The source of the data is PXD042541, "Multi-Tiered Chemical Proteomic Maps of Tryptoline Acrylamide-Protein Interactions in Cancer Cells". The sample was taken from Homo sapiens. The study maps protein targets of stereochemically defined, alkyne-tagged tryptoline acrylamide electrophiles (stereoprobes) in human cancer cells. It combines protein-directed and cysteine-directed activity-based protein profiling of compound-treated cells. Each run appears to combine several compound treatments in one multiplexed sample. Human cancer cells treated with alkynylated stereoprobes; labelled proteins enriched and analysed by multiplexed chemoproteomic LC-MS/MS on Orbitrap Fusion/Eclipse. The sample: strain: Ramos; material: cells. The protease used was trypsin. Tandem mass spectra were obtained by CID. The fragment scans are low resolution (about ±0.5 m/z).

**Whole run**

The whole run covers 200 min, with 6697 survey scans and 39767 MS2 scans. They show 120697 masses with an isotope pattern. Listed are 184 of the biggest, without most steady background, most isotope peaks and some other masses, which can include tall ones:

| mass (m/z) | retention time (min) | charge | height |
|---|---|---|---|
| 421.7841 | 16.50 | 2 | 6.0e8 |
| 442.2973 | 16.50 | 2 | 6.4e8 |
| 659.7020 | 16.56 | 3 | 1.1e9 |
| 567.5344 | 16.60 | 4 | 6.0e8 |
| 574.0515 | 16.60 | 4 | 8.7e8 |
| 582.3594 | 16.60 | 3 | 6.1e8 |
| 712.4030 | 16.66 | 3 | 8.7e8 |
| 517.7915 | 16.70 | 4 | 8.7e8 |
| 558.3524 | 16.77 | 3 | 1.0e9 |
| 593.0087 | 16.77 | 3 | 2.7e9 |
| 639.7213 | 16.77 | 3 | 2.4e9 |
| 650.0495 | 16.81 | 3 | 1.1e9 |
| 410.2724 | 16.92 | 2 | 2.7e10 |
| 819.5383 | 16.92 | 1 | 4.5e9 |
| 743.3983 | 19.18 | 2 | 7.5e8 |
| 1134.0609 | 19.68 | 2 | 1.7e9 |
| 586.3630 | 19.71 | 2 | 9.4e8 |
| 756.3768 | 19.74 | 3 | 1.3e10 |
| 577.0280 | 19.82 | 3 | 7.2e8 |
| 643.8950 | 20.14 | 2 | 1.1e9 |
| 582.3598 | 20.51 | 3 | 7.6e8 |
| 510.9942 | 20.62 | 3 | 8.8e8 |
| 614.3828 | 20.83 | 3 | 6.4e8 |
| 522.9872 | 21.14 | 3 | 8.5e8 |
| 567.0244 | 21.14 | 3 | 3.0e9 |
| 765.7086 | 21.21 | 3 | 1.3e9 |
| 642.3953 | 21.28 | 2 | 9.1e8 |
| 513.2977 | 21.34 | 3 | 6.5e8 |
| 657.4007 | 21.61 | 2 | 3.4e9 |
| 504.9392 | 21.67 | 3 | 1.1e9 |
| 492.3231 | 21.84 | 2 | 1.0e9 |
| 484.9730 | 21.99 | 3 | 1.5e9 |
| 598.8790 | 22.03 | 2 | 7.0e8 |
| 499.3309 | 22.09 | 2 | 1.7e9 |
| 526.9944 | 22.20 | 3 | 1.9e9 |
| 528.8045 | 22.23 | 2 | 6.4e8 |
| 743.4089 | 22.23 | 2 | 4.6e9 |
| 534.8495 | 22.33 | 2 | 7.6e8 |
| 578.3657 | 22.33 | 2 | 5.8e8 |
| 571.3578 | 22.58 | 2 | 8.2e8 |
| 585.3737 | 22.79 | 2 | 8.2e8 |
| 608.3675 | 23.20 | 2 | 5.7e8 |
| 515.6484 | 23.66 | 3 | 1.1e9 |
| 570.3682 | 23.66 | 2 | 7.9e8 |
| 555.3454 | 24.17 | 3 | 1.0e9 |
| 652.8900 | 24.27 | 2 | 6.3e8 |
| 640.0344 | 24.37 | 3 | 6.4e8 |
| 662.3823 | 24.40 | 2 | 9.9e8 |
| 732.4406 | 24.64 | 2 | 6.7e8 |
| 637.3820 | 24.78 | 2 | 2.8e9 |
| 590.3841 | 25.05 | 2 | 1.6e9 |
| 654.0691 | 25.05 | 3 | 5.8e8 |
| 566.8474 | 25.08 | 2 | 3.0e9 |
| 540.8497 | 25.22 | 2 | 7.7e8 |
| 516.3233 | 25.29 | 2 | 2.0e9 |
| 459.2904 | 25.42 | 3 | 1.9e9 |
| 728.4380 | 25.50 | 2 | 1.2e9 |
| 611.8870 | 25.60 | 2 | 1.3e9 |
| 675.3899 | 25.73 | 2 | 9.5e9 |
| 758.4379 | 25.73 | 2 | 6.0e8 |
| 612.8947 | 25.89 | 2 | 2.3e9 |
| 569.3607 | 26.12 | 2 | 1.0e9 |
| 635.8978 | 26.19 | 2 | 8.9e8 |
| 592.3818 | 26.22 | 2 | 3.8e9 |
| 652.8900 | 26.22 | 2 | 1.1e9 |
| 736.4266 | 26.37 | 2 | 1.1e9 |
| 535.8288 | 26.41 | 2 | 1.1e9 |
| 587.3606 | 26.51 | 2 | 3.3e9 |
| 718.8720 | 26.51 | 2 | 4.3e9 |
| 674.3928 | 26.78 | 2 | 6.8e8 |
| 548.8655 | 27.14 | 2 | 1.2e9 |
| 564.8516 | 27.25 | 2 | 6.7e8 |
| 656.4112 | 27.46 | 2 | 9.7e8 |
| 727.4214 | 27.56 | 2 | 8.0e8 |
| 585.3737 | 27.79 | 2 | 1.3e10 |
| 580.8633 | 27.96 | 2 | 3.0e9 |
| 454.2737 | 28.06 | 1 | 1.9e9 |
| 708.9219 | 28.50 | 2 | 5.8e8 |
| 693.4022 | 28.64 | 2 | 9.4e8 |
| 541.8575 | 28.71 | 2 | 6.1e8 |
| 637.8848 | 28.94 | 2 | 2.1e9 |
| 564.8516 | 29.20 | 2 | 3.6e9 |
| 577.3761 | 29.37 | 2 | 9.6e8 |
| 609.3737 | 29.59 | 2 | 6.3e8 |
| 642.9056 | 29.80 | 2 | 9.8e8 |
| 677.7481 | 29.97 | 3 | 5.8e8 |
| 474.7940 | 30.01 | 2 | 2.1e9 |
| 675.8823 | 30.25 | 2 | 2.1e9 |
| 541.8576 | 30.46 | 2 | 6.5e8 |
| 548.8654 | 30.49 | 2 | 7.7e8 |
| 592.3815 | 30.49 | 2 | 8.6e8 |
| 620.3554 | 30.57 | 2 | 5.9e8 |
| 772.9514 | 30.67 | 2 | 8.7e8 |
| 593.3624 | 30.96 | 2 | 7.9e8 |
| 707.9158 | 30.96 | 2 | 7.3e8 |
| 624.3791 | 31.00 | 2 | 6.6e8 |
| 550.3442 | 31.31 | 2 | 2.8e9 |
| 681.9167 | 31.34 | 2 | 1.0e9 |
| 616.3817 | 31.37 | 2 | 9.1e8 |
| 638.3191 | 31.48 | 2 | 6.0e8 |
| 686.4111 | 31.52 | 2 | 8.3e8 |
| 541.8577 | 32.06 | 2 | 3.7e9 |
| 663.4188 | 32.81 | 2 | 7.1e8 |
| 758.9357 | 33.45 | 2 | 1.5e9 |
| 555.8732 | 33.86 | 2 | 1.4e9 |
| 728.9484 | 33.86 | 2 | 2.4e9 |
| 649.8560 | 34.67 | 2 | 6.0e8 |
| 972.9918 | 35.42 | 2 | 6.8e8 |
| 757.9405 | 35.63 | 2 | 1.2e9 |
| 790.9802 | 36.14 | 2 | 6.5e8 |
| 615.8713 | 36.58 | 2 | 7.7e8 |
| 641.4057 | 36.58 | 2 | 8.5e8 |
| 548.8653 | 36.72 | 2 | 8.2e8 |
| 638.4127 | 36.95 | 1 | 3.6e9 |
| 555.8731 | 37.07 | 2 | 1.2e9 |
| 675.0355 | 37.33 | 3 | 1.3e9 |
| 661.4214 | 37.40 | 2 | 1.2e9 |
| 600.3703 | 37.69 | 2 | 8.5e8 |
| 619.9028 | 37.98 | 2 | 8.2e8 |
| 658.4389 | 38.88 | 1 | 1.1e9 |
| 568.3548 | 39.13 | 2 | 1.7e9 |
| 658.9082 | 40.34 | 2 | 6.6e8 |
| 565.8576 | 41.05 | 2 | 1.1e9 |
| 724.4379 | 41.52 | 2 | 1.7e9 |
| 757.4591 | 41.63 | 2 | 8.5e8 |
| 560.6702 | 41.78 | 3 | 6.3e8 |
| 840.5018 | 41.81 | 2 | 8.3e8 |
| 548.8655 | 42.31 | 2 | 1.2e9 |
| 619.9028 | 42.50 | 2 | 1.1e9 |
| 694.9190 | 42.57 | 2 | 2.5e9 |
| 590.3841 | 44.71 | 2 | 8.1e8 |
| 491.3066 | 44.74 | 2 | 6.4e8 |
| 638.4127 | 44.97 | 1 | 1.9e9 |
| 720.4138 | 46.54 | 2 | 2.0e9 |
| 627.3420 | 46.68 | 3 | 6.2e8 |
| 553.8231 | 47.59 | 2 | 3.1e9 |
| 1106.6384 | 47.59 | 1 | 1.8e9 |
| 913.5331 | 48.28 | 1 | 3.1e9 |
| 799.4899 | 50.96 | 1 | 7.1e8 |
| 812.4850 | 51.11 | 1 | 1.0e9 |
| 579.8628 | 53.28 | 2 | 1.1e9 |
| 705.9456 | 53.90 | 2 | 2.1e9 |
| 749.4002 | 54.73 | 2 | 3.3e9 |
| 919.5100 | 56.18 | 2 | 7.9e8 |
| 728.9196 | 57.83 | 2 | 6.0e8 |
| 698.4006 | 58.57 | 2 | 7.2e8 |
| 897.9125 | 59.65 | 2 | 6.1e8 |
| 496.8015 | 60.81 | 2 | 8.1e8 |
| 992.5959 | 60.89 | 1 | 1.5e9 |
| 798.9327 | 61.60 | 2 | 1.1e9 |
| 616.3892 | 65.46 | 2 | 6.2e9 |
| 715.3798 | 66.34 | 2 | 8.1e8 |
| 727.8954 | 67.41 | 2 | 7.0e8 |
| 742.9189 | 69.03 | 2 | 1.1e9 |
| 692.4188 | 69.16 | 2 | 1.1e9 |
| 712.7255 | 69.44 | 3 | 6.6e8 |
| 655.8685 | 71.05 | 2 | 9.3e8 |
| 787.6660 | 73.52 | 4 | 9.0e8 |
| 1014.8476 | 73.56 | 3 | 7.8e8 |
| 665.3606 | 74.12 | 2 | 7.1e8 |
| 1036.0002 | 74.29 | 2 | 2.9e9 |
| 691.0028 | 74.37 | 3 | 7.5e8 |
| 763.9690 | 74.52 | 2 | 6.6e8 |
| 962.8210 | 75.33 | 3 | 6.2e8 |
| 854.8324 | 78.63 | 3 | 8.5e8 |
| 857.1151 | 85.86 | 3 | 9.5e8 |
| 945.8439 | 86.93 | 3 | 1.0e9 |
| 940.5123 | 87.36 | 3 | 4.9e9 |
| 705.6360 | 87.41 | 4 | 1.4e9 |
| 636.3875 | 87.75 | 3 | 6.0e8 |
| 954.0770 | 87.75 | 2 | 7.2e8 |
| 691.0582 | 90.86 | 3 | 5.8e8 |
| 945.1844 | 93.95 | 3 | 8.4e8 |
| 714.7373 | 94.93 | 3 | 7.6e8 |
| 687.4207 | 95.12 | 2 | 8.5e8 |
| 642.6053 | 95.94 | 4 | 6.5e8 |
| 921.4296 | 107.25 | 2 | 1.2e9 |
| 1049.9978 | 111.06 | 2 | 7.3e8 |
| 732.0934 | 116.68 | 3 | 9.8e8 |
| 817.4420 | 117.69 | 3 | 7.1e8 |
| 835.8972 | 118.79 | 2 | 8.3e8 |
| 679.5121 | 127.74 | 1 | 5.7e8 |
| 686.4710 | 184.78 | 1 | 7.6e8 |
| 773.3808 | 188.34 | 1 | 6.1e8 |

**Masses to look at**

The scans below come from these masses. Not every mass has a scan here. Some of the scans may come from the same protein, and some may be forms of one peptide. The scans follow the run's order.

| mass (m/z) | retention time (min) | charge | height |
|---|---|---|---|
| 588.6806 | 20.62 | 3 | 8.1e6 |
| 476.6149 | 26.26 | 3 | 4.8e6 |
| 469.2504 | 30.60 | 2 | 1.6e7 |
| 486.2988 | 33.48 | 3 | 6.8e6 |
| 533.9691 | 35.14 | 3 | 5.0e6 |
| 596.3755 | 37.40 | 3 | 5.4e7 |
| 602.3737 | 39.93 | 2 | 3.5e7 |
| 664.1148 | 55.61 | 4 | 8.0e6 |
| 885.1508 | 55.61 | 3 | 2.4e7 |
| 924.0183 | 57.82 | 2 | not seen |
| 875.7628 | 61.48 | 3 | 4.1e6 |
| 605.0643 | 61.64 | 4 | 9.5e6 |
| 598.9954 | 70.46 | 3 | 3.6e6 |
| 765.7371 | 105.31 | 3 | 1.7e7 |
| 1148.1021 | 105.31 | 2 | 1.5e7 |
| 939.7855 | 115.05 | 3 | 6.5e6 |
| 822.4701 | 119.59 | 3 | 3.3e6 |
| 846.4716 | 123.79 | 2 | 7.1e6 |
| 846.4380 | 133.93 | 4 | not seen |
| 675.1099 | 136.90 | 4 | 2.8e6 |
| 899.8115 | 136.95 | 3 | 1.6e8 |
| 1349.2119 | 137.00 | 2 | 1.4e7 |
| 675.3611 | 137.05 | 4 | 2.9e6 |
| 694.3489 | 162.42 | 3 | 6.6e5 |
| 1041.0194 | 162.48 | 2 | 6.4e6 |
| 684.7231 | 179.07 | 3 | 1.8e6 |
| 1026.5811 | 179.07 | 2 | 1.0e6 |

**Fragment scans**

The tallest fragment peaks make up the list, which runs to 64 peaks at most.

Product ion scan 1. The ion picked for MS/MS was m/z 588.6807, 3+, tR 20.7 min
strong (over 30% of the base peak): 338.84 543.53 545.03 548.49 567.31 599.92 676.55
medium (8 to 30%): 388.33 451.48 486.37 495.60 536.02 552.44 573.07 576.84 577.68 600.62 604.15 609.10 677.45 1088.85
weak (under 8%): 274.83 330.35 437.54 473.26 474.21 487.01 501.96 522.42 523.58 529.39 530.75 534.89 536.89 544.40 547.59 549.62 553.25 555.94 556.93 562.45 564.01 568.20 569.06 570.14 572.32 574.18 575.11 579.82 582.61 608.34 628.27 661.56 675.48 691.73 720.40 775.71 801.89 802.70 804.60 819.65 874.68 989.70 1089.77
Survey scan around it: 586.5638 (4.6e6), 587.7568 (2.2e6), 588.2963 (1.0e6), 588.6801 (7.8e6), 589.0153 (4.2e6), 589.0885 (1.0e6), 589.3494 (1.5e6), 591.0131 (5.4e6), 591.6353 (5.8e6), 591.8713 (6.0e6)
Peptide matches:
1) [TMTpro]-QQANQQTLPK[TMTpro] (prob. 98%)
Source protein: Zinc finger protein 184 (ZNF184, Q99676)
Explained peaks:
451.48 → y1 +K[TMTpro]
548.49 → y2 +P
661.56 → y3 +L
567.31 → y7++
552.44 → b7++
609.10 → b8++ +L
543.53 → b7-H2O++
599.92 → b8-H2O++
549.62 → y2 isotope

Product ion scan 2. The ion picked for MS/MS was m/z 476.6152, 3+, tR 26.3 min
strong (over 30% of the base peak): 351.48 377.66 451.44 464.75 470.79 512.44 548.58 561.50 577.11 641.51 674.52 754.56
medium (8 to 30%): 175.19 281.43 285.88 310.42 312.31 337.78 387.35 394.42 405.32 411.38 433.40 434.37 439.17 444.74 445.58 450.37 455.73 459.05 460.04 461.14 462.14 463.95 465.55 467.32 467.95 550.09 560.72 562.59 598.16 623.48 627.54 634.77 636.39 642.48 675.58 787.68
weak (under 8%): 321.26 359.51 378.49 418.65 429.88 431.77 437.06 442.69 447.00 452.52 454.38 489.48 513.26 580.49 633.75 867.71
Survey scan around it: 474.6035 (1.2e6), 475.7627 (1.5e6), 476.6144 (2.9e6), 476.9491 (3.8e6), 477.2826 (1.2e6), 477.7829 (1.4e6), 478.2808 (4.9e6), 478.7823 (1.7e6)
Peptide matches:
1) [TMTpro]-GAQLLETVHR (prob. 99%)
Source protein: Histone acetyltransferase type B catalytic subunit (HAT1, O14929)
Explained peaks:
175.19 → y1 +R
312.31 → y2 +H
411.38 → y3 +V
512.44 → y4 +T
641.51 → y5 +E
321.26 → y5++
754.56 → y6 +L
377.66 → y6++
867.71 → y7 +L
434.37 → y7++
433.40 → b2 +[TMTpro]-GA
561.50 → b3 +Q
674.52 → b4 +L
787.68 → b5 +L
459.05 → b6++ +E
627.54 → b9++ +TVH
623.48 → y5-H2O
489.48 → y8-H2O++
550.09 → b8-H2O++
405.32 → a2
394.42 → b5++ or y3-NH3
470.79 → p-H2O+++
513.26 → y4 isotope
562.59 → b3 isotope
642.48 → y5 isotope
675.58 → b4 isotope

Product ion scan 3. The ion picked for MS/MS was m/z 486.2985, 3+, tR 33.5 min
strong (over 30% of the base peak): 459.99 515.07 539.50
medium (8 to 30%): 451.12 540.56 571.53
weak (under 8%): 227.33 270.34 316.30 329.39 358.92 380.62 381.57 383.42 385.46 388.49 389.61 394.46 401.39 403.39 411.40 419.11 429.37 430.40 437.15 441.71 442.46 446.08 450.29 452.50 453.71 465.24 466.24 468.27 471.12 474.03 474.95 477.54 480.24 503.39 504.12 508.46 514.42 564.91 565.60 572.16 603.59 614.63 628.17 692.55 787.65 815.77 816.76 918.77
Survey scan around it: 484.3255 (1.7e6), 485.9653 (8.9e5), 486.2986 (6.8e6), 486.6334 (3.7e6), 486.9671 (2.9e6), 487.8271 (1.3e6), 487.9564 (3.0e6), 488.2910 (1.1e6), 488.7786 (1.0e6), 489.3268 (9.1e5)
Peptide matches:
1) SDLLGK[TMTpro]PLGPR (prob. 98%)
Source protein: Isoform 2 of Ribonucleoprotein PTB-binding 1 (RAVER1, Q8IY67-2) (or a close relative)
Explained peaks:
329.39 → y3 +GPR
539.50 → y5 +PL
270.34 → y5++
515.07 → y7++ +GK[TMTpro]
571.53 → y8++ +L
628.17 → y9++ +L
316.30 → b3 +SDL
429.37 → b4 +L
918.77 → b6 +GK[TMTpro]
459.99 → b6++
564.91 → b8++ +PL
451.12 → b6-H2O++
401.39 → a4
430.40 → b4 isotope
540.56 → y5 isotope

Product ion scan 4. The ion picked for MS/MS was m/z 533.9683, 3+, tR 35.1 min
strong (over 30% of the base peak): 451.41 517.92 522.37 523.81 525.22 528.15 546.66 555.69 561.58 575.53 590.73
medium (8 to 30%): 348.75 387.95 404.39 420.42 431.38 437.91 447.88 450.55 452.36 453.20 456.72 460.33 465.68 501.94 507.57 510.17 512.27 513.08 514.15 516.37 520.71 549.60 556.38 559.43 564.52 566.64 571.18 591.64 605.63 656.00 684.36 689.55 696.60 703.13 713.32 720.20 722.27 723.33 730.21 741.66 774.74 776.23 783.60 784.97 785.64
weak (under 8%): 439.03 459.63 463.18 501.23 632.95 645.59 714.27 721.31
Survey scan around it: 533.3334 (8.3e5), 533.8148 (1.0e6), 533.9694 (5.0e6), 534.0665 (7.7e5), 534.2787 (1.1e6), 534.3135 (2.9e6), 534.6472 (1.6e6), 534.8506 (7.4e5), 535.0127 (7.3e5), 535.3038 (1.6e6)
Peptide matches:
1) [TMTpro]-DIGVQSHVWVR (prob. 60%)
Source protein: Diacylglycerol kinase alpha (DGKA, P23743), if the peptide is right
Explained peaks:
460.33 → y3 +WVR
559.43 → y4 +V
696.60 → y5 +H
783.60 → y6 +S
420.42 → b1 +[TMTpro]-D
689.55 → b4 +IGV
571.18 → b8++
590.73 → y10++ or b3
528.15 → p-H2O+++

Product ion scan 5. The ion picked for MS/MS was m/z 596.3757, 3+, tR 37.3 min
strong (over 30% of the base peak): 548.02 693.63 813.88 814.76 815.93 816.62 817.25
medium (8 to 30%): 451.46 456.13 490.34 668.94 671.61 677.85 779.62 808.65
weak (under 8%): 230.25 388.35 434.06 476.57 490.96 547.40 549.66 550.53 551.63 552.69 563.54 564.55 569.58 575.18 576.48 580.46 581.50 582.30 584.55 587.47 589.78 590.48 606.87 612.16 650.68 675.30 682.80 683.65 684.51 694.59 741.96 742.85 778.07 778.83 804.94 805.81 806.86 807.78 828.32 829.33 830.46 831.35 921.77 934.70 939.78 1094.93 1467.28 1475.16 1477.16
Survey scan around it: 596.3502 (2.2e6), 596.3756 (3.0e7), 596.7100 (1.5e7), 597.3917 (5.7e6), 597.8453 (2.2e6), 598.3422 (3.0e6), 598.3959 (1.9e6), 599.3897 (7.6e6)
Peptide matches:
1) [TMTpro]-EK[TMTpro]IDLEK[TMTpro] (prob. 95%)
Source protein: Centrosomal protein of 85 kDa (CEP85, Q6P2H3)
Explained peaks:
451.46 → y1 +K[TMTpro]
580.46 → y2 +E
693.63 → y3 +L
808.65 → y4 +D
921.77 → y5 +I
677.85 → y6++ +K[TMTpro]
434.06 → b2++ +[TMTpro]-EK[TMTpro]
490.34 → b3++ +I
1094.93 → b4 +D
548.02 → b4++
668.94 → b6++ +LE
563.54 → y2-NH3
564.55 → y2-NH3 isotope
694.59 → y3 isotope

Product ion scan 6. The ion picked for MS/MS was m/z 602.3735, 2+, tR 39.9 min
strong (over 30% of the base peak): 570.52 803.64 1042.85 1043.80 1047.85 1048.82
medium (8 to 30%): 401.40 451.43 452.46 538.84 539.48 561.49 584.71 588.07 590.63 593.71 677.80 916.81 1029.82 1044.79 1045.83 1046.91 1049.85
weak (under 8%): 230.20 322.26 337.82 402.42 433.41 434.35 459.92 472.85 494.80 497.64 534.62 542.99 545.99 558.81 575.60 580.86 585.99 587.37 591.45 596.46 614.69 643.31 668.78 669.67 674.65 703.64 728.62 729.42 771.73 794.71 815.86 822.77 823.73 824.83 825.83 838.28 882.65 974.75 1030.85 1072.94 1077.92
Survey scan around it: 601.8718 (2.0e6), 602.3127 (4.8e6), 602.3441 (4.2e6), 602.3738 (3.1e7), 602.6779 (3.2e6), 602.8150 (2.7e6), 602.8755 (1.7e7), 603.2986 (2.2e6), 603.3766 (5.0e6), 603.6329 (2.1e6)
Peptide matches:
1) [TMTpro]-QQLELIR (prob. 99%)
Source protein: Centrosomal protein of 85 kDa (CEP85, Q6P2H3)
Explained peaks:
401.40 → y3 +LIR
771.73 → y6 +QLE
433.41 → b1 +[TMTpro]-Q
561.49 → b2 +Q
674.65 → b3 +L
803.64 → b4 +E
916.81 → b5 +L
1029.82 → b6 +I
593.71 → p-H2O++
402.42 → y3 isotope
1030.85 → b6 isotope

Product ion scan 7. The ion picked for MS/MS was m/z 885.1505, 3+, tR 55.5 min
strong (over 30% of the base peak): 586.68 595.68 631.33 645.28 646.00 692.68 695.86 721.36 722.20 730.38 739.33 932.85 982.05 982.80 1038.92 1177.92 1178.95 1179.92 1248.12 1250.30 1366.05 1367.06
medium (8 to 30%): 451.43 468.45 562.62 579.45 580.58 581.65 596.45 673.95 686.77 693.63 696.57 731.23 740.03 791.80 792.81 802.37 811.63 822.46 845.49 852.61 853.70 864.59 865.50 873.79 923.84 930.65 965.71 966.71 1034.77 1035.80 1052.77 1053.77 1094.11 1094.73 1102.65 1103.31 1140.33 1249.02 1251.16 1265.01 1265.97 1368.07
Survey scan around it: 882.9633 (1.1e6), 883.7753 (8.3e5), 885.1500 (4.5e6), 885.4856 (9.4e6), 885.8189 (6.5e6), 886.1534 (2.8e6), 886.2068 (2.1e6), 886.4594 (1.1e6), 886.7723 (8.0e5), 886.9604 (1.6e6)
Peptide matches:
1) [TMTpro]-YPTEGISHVTSPSSDVIQK[TMTpro] (prob. 99%)
Source protein: Centrosomal protein of 85 kDa (CEP85, Q6P2H3)
Explained peaks:
451.43 → y1 +K[TMTpro]
579.45 → y2 +Q
692.68 → y3 +I
791.80 → y4 +V
1177.92 → y8
1265.01 → y9 +S
1366.05 → y10 +T
468.45 → b1 +[TMTpro]-Y
852.61 → b5
965.71 → b6 +I
1052.77 → b7 +S
595.68 → b8++ +H
645.28 → b9++ +V
695.86 → b10++ +T
739.33 → b11++ +S
562.62 → y2-NH3
1034.77 → b7-H2O
686.77 → b10-H2O++
693.63 → y3 isotope
792.81 → y4 isotope
1178.95 → y8 isotope
1265.97 → y9 isotope

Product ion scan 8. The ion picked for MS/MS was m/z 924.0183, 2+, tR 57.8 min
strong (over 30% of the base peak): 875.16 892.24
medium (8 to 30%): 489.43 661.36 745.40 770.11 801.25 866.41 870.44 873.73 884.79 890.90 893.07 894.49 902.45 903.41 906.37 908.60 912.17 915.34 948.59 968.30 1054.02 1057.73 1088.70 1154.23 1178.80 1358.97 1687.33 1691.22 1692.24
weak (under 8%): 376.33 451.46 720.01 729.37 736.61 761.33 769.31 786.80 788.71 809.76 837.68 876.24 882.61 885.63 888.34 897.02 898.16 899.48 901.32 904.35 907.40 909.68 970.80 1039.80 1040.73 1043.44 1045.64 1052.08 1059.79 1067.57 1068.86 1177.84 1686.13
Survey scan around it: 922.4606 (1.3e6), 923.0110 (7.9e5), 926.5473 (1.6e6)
Peptide matches:
1) [TMTpro]-ALPC[Carbamidomethyl]EVSTYAK[TMTpro] (prob. 90%)
Source protein: Diacylglycerol kinase alpha (DGKA, P23743)
Explained peaks:
451.46 → y1 +K[TMTpro]
786.80 → y4 +TYA
873.73 → y5 +S
1358.97 → y9
736.61 → y10++ +L
376.33 → b1 +[TMTpro]-A
489.43 → b2 +L
915.34 → p-H2O++

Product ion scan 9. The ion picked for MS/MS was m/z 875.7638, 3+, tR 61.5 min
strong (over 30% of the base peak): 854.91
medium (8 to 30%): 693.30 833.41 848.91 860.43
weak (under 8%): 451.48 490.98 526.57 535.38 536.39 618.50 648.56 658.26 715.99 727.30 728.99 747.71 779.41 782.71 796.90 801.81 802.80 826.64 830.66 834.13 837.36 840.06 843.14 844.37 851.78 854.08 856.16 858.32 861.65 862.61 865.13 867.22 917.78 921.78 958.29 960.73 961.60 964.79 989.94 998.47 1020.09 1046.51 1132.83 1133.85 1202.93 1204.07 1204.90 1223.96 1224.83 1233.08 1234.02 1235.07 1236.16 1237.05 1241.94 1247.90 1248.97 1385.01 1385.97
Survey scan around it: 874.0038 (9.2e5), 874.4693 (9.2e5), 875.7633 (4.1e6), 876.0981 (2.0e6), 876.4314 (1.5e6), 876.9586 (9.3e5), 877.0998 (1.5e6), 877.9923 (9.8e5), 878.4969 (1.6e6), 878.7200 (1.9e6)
Peptide matches:
1) [TMTpro]-AC[Carbamidomethyl]M[Oxidation]LTTATAHDGDVNVISWSR (prob. 99%)
Source protein: Glutamate-rich WD repeat-containing protein 1 (GRWD1, Q9BQ67)
Explained peaks:
535.38 → y4
648.56 → y5 +I
960.73 → y8 +VNV
1132.83 → y10 +GD
1247.90 → y11 +D
1385.01 → y12 +H
693.30 → y12++
1241.94 → b9
833.41 → b13++
961.60 → y8 isotope
1248.97 → y11 isotope
1385.97 → y12 isotope

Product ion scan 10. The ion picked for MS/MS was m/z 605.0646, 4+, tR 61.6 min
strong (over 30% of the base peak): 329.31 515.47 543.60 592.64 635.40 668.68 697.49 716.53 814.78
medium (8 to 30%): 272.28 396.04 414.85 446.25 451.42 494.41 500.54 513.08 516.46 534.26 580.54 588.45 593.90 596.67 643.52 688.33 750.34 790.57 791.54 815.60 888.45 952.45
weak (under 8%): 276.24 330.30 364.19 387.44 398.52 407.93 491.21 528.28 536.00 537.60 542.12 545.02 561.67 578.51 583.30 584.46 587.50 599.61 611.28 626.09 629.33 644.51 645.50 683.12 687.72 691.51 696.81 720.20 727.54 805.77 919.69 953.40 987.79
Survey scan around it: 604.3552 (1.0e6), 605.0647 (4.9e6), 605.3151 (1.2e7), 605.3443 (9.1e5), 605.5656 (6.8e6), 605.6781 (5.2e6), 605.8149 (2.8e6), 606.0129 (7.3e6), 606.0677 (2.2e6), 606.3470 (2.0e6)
Peptide matches:
1) [TMTpro]-RIPHTDPVDYEFQWGPR (prob. 99%)
Source protein: Non-structural maintenance of chromosomes element 3 homolog (NSMCE3, Q96MG7)
Explained peaks:
272.28 → y2 +PR
329.31 → y3 +G
515.47 → y4 +W
643.52 → y5 +Q
790.57 → y6 +F
919.69 → y7 +E
542.12 → y8++ +Y
599.61 → y9++ +D
697.49 → y11++ +PV
513.08 → b6++
668.68 → b9++ +PVD
446.25 → b9+++
750.34 → b10++ +Y
500.54 → b10+++
814.78 → b11++ +E
543.60 → b11+++
888.45 → b12++ +F
592.64 → b12+++
952.45 → b13++ +Q
635.40 → b13+++
716.53 → b15+++ +WG
396.04 → y6++ or b4-H2O++
516.46 → y4 isotope
644.51 → y5 isotope
791.54 → y6 isotope

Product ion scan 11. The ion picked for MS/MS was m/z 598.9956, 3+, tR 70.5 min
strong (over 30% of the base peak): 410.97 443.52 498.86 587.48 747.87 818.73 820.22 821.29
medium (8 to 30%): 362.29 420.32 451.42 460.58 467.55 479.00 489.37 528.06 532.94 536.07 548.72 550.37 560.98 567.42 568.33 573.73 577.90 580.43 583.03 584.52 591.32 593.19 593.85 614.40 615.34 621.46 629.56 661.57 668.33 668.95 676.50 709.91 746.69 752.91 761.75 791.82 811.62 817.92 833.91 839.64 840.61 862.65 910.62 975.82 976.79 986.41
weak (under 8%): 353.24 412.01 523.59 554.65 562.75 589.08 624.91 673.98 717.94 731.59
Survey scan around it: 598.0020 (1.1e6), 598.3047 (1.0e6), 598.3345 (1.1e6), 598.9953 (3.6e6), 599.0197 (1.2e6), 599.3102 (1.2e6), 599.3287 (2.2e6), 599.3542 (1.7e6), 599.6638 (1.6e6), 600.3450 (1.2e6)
Peptide matches:
1) [TMTpro]-ERDDLMSALVSVR (prob. 95%)
Source protein: Serologically defined colon cancer antigen 8 (SDCCAG8, Q86SQ7)
Explained peaks:
460.58 → y4
573.73 → y5 +L
731.59 → y7 +SA
862.65 → y8 +M
975.82 → y9 +L
353.24 → b3++ +[TMTpro]-ERD
410.97 → b4++ +D
467.55 → b5++ +L
532.94 → b6++ +M
717.94 → b10++
761.75 → b11++ +S
562.75 → a2
976.79 → y9 isotope

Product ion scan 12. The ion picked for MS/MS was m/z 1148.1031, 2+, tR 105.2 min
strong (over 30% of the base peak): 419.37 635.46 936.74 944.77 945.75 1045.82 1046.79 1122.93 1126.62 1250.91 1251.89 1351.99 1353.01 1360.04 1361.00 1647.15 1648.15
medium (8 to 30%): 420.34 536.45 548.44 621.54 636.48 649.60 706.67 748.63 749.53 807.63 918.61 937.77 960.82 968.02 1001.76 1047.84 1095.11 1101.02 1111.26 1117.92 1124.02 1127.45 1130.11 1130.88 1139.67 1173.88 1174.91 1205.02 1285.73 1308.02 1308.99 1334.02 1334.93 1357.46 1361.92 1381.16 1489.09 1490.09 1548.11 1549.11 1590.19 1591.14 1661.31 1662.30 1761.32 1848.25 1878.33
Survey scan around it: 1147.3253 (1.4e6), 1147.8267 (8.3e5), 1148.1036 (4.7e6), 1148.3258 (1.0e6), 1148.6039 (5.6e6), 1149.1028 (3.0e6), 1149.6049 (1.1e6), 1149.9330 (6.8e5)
Peptide matches:
1) [TMTpro]-GSSLGTEWQTPVISEPFR (prob. 99%)
Source protein: Centrosomal protein of 85 kDa (CEP85, Q6P2H3)
Explained peaks:
419.37 → y3 +PFR
548.44 → y4 +E
635.46 → y5 +S
748.63 → y6 +I
944.77 → y8 +PV
1045.82 → y9 +T
1173.88 → y10 +Q
1360.04 → y11 +W
1489.09 → y12 +E
1590.19 → y13 +T
1647.15 → y14 +G
536.45 → b3 +[TMTpro]-GSS
649.60 → b4 +L
706.67 → b5 +G
807.63 → b6 +T
936.74 → b7 +E
1122.93 → b8 +W
1250.91 → b9 +Q
1351.99 → b10 +T
1548.11 → b12 +PV
1661.31 → b13 +I
918.61 → b7-H2O
1334.02 → b10-H2O
621.54 → a4
420.34 → y3 isotope
636.48 → y5 isotope
749.53 → y6 isotope
937.77 → b7 isotope
945.75 → y8 isotope
1046.79 → y9 isotope
1124.02 → b8 isotope
1174.91 → y10 isotope
1251.89 → b9 isotope
1353.01 → b10 isotope
1490.09 → y12 isotope

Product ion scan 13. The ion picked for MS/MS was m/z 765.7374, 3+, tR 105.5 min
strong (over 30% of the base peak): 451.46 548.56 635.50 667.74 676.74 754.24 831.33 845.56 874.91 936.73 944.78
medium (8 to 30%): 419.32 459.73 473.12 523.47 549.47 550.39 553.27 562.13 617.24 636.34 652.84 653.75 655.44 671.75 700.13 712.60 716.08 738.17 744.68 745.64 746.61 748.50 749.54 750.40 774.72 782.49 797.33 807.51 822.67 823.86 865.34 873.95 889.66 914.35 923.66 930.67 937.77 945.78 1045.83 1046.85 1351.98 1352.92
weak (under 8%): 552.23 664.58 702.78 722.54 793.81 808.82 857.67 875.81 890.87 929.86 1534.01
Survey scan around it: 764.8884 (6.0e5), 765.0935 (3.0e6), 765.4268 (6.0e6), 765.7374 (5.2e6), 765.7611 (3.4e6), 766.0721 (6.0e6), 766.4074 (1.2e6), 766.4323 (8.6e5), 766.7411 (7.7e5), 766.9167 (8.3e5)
The same neutral mass as scan 12, at another charge and at about the same time. Recurring here: that scan's b7, b10, y3, y4, y5, y6, y8 and y9.
Peptide matches:
1) [TMTpro]-GSSLGTEWQTPVISEPFR (prob. 99%)
Source protein: Centrosomal protein of 85 kDa (CEP85, Q6P2H3)
Explained peaks:
419.32 → y3 +PFR
548.56 → y4 +E
635.50 → y5 +S
748.50 → y6 +I
944.78 → y8 +PV
473.12 → y8++
1045.83 → y9 +T
523.47 → y9++
807.51 → b6
936.73 → b7 +E
1351.98 → b10 +WQT
676.74 → b10++
774.72 → b12++ +PV
831.33 → b13++ +I
874.91 → b14++ +S
671.75 → y11-H2O++
617.24 → b9-H2O++
667.74 → b10-H2O++
716.08 → b11-H2O++
549.47 → y4 isotope
636.34 → y5 isotope
937.77 → b7 isotope
945.78 → y8 isotope
1352.92 → b10 isotope

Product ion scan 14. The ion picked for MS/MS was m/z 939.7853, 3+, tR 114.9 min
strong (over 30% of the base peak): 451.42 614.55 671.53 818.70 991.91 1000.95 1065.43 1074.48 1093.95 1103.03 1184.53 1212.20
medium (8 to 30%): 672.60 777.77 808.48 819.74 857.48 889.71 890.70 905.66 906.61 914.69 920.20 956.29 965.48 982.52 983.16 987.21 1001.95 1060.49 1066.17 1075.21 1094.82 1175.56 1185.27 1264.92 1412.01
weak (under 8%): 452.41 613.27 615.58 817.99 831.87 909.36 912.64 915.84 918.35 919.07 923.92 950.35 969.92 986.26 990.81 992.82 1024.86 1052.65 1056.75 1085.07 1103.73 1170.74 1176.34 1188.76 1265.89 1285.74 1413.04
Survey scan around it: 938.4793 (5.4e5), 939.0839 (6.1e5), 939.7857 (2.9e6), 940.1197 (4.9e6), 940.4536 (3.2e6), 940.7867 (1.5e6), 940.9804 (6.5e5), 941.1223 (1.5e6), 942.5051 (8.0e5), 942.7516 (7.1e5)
Peptide matches:
1) TFFPEYTHQLFGDDETAFGYK[TMTpro] (prob. 80%)
Source protein: Histone acetyltransferase type B catalytic subunit (HAT1, O14929), if the peptide is right
Explained peaks:
451.42 → y1 +K[TMTpro]
614.55 → y2 +Y
671.53 → y3 +G
818.70 → y4 +F
889.71 → y5 +A
990.81 → y6 +T
777.77 → y11++
808.48 → y18+++
857.48 → y19+++ +F
1264.92 → b10
1412.01 → b11 +F
914.69 → b15++
905.66 → b15-H2O++
956.29 → b16-H2O++
452.41 → y1 isotope
615.58 → y2 isotope
672.60 → y3 isotope
819.74 → y4 isotope
890.70 → y5 isotope
1265.89 → b10 isotope
1413.04 → b11 isotope

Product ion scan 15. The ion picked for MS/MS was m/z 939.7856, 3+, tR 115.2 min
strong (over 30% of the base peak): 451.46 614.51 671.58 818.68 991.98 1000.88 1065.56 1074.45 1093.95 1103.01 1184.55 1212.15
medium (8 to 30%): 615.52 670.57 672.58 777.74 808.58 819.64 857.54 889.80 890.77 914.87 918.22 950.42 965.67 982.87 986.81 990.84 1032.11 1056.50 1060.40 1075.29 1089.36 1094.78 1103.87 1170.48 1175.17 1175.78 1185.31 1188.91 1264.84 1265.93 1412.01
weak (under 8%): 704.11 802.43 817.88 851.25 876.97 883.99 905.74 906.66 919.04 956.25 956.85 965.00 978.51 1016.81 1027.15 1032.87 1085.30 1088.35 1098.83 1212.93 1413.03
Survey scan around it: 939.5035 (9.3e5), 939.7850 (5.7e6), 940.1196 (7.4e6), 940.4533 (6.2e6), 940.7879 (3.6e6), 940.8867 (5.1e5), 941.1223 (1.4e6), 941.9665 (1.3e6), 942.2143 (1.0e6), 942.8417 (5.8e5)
Peptide matches:
1) TFFPEYTHQLFGDDETAFGYK[TMTpro] (prob. 99%)
Source protein: Histone acetyltransferase type B catalytic subunit (HAT1, O14929)
Explained peaks:
451.46 → y1 +K[TMTpro]
614.51 → y2 +Y
671.58 → y3 +G
818.68 → y4 +F
990.84 → y6 +TA
704.11 → y10++
777.74 → y11++ +F
1098.83 → y16++
857.54 → y19+++ +FPE
1264.84 → b10
914.87 → b15++
965.00 → b16++ +T
1000.88 → b17++ +A
1074.45 → b18++ +F
905.74 → b15-H2O++
956.25 → b16-H2O++
1175.17 → b20-H2O++
889.80 → y5 or y13-NH3++
615.52 → y2 isotope
672.58 → y3 isotope
819.64 → y4 isotope
1265.93 → b10 isotope

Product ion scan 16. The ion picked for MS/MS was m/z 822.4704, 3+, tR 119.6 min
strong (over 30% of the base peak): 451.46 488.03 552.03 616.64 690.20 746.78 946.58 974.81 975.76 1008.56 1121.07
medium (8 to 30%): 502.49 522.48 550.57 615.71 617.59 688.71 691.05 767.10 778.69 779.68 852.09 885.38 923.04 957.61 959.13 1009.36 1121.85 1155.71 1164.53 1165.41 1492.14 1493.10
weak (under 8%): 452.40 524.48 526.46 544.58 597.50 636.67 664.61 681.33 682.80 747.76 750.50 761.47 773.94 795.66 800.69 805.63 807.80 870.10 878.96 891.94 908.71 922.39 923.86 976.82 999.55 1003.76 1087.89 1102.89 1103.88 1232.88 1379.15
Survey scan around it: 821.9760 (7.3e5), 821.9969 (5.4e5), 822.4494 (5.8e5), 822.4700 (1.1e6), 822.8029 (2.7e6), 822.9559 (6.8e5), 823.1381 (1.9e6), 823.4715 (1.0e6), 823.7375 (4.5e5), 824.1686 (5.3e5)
Peptide matches:
1) [TMTpro]-VNGLEEGVEFLPVNNVK[TMTpro] (prob. 99%)
Source protein: Suppressor of tumorigenicity 14 protein (ST14, Q9Y5Y6)
Explained peaks:
451.46 → y1 +K[TMTpro]
550.57 → y2 +V
664.61 → y3 +N
778.69 → y4 +N
974.81 → y6 +PV
488.03 → y6++
1087.89 → y7 +L
544.58 → y7++
682.80 → y9++ +EF
688.71 → b4
1003.76 → b7 +EEG
502.49 → b7++
1102.89 → b8 +V
552.03 → b8++
616.64 → b9++ +E
690.20 → b10++ +F
746.78 → b11++ +L
800.69 → b5-NH3
452.40 → y1 isotope
975.76 → y6 isotope
1103.88 → b8 isotope

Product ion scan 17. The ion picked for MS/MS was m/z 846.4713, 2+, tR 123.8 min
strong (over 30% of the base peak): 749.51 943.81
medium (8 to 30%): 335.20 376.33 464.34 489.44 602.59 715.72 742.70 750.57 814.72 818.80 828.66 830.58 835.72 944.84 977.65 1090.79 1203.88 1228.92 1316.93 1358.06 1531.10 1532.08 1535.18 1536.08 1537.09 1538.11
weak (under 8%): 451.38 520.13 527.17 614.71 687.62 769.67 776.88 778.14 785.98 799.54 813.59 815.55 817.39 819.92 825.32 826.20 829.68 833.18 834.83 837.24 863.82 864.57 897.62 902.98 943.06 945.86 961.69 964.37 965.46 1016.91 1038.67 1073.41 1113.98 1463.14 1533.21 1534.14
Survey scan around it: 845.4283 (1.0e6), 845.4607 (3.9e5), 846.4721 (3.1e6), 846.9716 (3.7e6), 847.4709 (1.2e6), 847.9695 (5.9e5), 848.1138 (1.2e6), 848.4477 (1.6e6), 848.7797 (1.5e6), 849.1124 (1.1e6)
Peptide matches:
1) [TMTpro]-ALLILDGLDEC[Carbamidomethyl]R (prob. 99%)
Source protein: NLR family CARD domain-containing protein 3 (NLRC3, Q7RTR2)
Explained peaks:
335.20 → y2 +C[Carbamidomethyl]R
464.34 → y3 +E
749.51 → y6 +GLD
864.57 → y7 +D
977.65 → y8 +L
1090.79 → y9 +I
1203.88 → y10 +L
1316.93 → y11 +L
376.33 → b1 +[TMTpro]-A
489.44 → b2 +L
602.59 → b3 +L
715.72 → b4 +I
828.66 → b5 +L
943.81 → b6 +D
1113.98 → b8 +GL
1228.92 → b9 +D
1358.06 → b10 +E
687.62 → a4
750.57 → y6 isotope
829.68 → b5 isotope
944.84 → b6 isotope

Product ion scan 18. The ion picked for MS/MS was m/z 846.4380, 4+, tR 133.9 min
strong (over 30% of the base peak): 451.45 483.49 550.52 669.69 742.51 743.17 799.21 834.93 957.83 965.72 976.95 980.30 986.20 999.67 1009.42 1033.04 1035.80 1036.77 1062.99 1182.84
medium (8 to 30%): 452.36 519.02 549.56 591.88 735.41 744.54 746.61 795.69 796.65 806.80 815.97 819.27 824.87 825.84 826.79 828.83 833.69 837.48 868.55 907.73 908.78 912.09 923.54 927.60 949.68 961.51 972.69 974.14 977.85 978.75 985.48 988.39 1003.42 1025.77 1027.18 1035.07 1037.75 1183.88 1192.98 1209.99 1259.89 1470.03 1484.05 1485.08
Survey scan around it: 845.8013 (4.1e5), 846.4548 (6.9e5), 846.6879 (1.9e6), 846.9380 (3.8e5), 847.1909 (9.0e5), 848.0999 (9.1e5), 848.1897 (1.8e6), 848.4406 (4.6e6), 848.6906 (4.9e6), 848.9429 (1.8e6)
Peptide matches:
1) [TMTpro]-EYWSEPYPLPPPTSVLQEPPVQSPGAGR (prob. 60%)
Source protein: Endoribonuclease ZC3H12A (ZC3H12A, Q5D1E8), if the peptide is right
Explained peaks:
868.55 → y9
965.72 → y10 +P
483.49 → y10++
957.83 → y19++
1062.99 → y21++ +PL
1192.98 → y23++ +PY
999.67 → b5
1209.99 → b18++

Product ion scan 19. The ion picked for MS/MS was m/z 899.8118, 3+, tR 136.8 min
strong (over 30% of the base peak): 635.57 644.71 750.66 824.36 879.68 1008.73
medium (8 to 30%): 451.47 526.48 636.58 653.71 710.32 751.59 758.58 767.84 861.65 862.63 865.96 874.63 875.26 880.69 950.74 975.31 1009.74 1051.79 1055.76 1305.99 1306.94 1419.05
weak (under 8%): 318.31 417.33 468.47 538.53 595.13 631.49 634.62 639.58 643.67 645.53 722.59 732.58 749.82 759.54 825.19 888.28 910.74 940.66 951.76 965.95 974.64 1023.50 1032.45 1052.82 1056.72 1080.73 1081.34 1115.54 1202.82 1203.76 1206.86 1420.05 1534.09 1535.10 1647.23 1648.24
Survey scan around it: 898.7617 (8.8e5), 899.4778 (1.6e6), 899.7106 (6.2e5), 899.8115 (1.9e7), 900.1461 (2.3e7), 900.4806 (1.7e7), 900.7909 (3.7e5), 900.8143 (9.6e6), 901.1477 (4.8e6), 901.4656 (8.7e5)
Peptide matches:
1) [TMTpro]-YYTEFPTVLDITAEDPSK[TMTpro] (prob. 99%)
Source protein: Histone acetyltransferase type B catalytic subunit (HAT1, O14929)
Explained peaks:
451.47 → y1 +K[TMTpro]
538.53 → y2 +S
635.57 → y3 +P
318.31 → y3++
750.66 → y4 +D
879.68 → y5 +E
950.74 → y6 +A
1051.79 → y7 +T
526.48 → y7++
468.47 → b1 +[TMTpro]-Y
861.65 → b4 +YTE
1008.73 → b5 +F
1206.86 → b7 +PT
1305.99 → b8 +V
653.71 → b8++
1419.05 → b9 +L
710.32 → b9++
1534.09 → b10 +D
767.84 → b10++
824.36 → b11++ +I
874.63 → b12++ +T
1032.45 → b15++ +AED
1080.73 → b16++ +P
758.58 → b10-H2O++
636.58 → y3 isotope
751.59 → y4 isotope
880.69 → y5 isotope
951.76 → y6 isotope
1009.74 → b5 isotope
1052.82 → y7 isotope
1306.94 → b8 isotope
1420.05 → b9 isotope
1535.10 → b10 isotope

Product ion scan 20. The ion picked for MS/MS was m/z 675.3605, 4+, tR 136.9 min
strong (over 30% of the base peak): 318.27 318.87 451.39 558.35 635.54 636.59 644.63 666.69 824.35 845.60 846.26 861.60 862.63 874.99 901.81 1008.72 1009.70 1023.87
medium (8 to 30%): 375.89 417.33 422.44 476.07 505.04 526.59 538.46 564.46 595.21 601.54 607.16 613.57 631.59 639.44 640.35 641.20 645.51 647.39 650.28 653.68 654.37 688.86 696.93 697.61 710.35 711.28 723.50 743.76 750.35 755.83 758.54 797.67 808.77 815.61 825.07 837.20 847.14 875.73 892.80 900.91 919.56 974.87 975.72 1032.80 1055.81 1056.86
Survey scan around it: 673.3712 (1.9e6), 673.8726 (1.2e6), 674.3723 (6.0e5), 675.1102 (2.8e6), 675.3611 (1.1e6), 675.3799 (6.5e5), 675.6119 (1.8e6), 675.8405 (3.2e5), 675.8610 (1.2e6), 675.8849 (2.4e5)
Peptide matches:
1) [TMTpro]-YYTEFPTVLDITAEDPSK[TMTpro] via the M+1 peak (prob. 99%)
Source protein: Histone acetyltransferase type B catalytic subunit (HAT1, O14929)
Explained peaks:
451.39 → y1 +K[TMTpro]
538.46 → y2 +S
635.54 → y3 +P
318.27 → y3++
750.35 → y4 +D
476.07 → y6++ +AE
526.59 → y7++ +T
640.35 → y9++ +DI
696.93 → y10++ +L
845.60 → y13++ +PTV
861.60 → b4
1008.72 → b5 +F
824.35 → b11++
631.59 → b2 or y9-H2O++
974.87 → b14++ or y15-H2O++
636.59 → y3 isotope

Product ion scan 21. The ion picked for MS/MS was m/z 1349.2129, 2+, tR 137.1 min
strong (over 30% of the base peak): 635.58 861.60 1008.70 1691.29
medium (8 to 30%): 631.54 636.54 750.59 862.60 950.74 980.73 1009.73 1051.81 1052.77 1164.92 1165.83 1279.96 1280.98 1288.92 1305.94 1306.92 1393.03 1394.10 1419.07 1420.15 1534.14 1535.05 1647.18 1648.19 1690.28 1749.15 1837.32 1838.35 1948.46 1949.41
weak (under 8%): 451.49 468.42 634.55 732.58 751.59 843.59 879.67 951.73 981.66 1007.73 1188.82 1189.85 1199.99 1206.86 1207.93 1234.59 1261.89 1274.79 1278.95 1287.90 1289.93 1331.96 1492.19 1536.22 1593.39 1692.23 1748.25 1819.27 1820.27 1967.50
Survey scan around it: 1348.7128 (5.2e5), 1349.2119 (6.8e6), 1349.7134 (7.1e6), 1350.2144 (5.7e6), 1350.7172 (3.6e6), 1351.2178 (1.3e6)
The same neutral mass as scan 19, in a different charge state and at about the same time. Shared peaks include that scan's b9, b10, y1, y3, y4, y5, y6 and y7.
Peptide matches:
1) [TMTpro]-YYTEFPTVLDITAEDPSK[TMTpro] (prob. 99%)
Source protein: Histone acetyltransferase type B catalytic subunit (HAT1, O14929)
Explained peaks:
451.49 → y1 +K[TMTpro]
635.58 → y3 +PS
750.59 → y4 +D
879.67 → y5 +E
950.74 → y6 +A
1051.81 → y7 +T
1164.92 → y8 +I
1279.96 → y9 +D
1393.03 → y10 +L
1492.19 → y11 +V
1690.28 → y13 +PT
1837.32 → y14 +F
468.42 → b1 +[TMTpro]-Y
631.54 → b2 +Y
732.58 → b3 +T
861.60 → b4 +E
1008.70 → b5 +F
1206.86 → b7 +PT
1305.94 → b8 +V
1419.07 → b9 +L
1534.14 → b10 +D
1647.18 → b11 +I
1748.25 → b12 +T
1261.89 → y9-H2O
1820.27 → y14-NH3
1949.41 → y15-NH3
843.59 → b4-H2O
1188.82 → b7-H2O
1189.85 → b7-NH3
1287.90 → b8-H2O
1288.92 → b8-NH3
980.73 → a5
1948.46 → b14 or y15-H2O
636.54 → y3 isotope
751.59 → y4 isotope
862.60 → b4 isotope
951.73 → y6 isotope
1009.73 → b5 isotope
1052.77 → y7 isotope
1165.83 → y8 isotope
1207.93 → b7 isotope
1280.98 → y9 isotope
1289.93 → b8-NH3 isotope
1306.92 → b8 isotope
1394.10 → y10 isotope
1420.15 → b9 isotope
1535.05 → b10 isotope
1648.19 → b11 isotope
1691.29 → y13 isotope
1838.35 → y14 isotope

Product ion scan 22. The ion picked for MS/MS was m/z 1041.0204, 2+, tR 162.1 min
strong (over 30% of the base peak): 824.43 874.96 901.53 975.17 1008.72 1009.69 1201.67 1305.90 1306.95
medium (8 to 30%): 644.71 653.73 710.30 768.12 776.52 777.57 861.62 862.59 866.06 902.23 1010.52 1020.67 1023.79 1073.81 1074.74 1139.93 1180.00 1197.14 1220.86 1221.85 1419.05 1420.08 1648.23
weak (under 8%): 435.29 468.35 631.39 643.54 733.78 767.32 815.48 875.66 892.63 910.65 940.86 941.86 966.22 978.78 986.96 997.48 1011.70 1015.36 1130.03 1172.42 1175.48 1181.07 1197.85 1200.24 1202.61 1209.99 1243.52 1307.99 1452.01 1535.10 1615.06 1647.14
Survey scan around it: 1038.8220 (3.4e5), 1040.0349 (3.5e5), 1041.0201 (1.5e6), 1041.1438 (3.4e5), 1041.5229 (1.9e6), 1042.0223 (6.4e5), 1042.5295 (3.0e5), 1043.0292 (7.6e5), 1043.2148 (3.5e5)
Against scan 21, the neutral mass is about 616.38 Da lighter. The peaks in common include scan 21's b1, b2, b4, b5, b8, b9 and b11. Moved by the same mass: scan 21's y7 to 435.29 (y4 here), y10 to 776.52 (y7 here), y11 to 875.66 (y8 here), y13 to 1073.81 (y10 here), y14 to 1220.86 (y11 here).
Peptide matches:
1) [TMTpro]-YYTEFPTVLDITAED (prob. 99%)
Source protein: Histone acetyltransferase type B catalytic subunit (HAT1, O14929)
Explained peaks:
435.29 → y4
776.52 → y7 +LDI
875.66 → y8 +V
1073.81 → y10 +PT
1220.86 → y11 +F
468.35 → b1 +[TMTpro]-Y
631.39 → b2 +Y
861.62 → b4 +TE
1008.72 → b5 +F
1305.90 → b8 +PTV
1419.05 → b9 +L
1647.14 → b11 +DI
862.59 → b4 isotope

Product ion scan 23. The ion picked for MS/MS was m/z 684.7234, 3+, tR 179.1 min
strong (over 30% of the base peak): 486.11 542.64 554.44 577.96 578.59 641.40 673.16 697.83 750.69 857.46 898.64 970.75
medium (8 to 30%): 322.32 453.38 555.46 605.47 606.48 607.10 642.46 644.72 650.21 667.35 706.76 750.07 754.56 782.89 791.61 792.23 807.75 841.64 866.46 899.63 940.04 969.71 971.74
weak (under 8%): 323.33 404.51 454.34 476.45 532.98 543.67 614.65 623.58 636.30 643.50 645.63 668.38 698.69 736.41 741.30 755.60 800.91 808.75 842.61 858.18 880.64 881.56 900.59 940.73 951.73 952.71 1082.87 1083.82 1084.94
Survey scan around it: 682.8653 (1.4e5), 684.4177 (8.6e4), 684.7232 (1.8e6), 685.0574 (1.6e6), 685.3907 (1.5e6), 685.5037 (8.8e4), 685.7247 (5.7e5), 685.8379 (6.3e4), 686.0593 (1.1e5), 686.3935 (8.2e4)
Peptide matches:
1) [TMTpro]-ILLYYIAGSLSTMFR (prob. 99%)
Source protein: Histone acetyltransferase type B catalytic subunit (HAT1, O14929)
Explained peaks:
322.32 → y2 +FR
453.38 → y3 +M
554.44 → y4 +T
641.40 → y5 +S
754.56 → y6 +L
841.64 → y7 +S
898.64 → y8 +G
969.71 → y9 +A
623.58 → y11++ +YI
644.72 → b3 +[TMTpro]-ILL
807.75 → b4 +Y
970.75 → b5 +Y
1083.82 → b6 +I
577.96 → b7++ +A
606.48 → b8++ +G
650.21 → b9++ +S
706.76 → b10++ +L
750.07 → b11++ +S
866.46 → b13++ +TM
697.83 → b10-H2O++
791.61 → b12-H2O++
454.34 → y3 isotope
555.46 → y4 isotope
642.46 → y5 isotope
645.63 → b3 isotope
755.60 → y6 isotope
808.75 → b4 isotope
842.61 → y7 isotope
899.63 → y8 isotope
971.74 → b5 isotope
1084.94 → b6 isotope

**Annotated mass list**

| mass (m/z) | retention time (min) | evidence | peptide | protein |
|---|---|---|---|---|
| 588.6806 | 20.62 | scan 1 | [TMTpro]-QQANQQTLPK[TMTpro] | ZNF184 |
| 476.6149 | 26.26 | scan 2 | [TMTpro]-GAQLLETVHR | HAT1 |
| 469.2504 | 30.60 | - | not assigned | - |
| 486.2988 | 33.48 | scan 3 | SDLLGK[TMTpro]PLGPR | RAVER1 (or a close relative) |
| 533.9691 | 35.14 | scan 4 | [TMTpro]-DIGVQSHVWVR (uncertain) | DGKA, if the peptide is right |
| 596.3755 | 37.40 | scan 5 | [TMTpro]-EK[TMTpro]IDLEK[TMTpro] | CEP85 |
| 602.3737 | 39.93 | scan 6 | [TMTpro]-QQLELIR | CEP85 |
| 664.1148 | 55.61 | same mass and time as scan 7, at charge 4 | [TMTpro]-YPTEGISHVTSPSSDVIQK[TMTpro] | CEP85 |
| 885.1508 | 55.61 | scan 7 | [TMTpro]-YPTEGISHVTSPSSDVIQK[TMTpro] | CEP85 |
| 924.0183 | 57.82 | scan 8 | [TMTpro]-ALPC[Carbamidomethyl]EVSTYAK[TMTpro] | DGKA |
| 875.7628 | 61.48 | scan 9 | [TMTpro]-AC[Carbamidomethyl]M[Oxidation]LTTATAHDGDVNVISWSR | GRWD1 |
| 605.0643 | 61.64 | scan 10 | [TMTpro]-RIPHTDPVDYEFQWGPR | NSMCE3 |
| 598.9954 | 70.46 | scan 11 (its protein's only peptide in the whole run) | [TMTpro]-ERDDLMSALVSVR | SDCCAG8 (rests on one peptide) |
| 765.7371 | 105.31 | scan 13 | [TMTpro]-GSSLGTEWQTPVISEPFR | CEP85 |
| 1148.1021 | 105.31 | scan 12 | [TMTpro]-GSSLGTEWQTPVISEPFR | CEP85 |
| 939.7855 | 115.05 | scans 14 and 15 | TFFPEYTHQLFGDDETAFGYK[TMTpro] | HAT1 |
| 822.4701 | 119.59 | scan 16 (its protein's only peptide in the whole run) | [TMTpro]-VNGLEEGVEFLPVNNVK[TMTpro] | ST14 (rests on one peptide) |
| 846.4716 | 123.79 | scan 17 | [TMTpro]-ALLILDGLDEC[Carbamidomethyl]R | NLRC3 |
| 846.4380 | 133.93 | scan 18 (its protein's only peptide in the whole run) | [TMTpro]-EYWSEPYPLPPPTSVLQEPPVQSPGAGR (uncertain) | ZC3H12A, if the peptide is right (rests on one peptide) |
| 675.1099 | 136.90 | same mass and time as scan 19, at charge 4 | [TMTpro]-YYTEFPTVLDITAEDPSK[TMTpro] | HAT1 |
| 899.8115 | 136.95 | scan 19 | [TMTpro]-YYTEFPTVLDITAEDPSK[TMTpro] | HAT1 |
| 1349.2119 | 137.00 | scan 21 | [TMTpro]-YYTEFPTVLDITAEDPSK[TMTpro] | HAT1 |
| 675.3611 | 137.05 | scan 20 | [TMTpro]-YYTEFPTVLDITAEDPSK[TMTpro] via the M+1 peak | HAT1 |
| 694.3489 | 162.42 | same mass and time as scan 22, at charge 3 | [TMTpro]-YYTEFPTVLDITAED | HAT1 |
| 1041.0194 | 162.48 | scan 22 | [TMTpro]-YYTEFPTVLDITAED | HAT1 |
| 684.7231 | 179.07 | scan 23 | [TMTpro]-ILLYYIAGSLSTMFR | HAT1 |
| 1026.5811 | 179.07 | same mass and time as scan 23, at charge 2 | [TMTpro]-ILLYYIAGSLSTMFR | HAT1 |

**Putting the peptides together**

- Scans 2, 15, 19, 20, 21, 22 and 23: 5 peptides of Histone acetyltransferase type B catalytic subunit (HAT1, O14929). These scans cover residues 50-70, 74-88 and 253-280 of its 419 residues. Scan 14 may belong here too.
- Scans 5, 6, 7, 12 and 13: 4 peptides of Centrosomal protein of 85 kDa (CEP85, Q6P2H3). These scans cover residues 7-43, 288-294 and 408-414 of its 762 residues.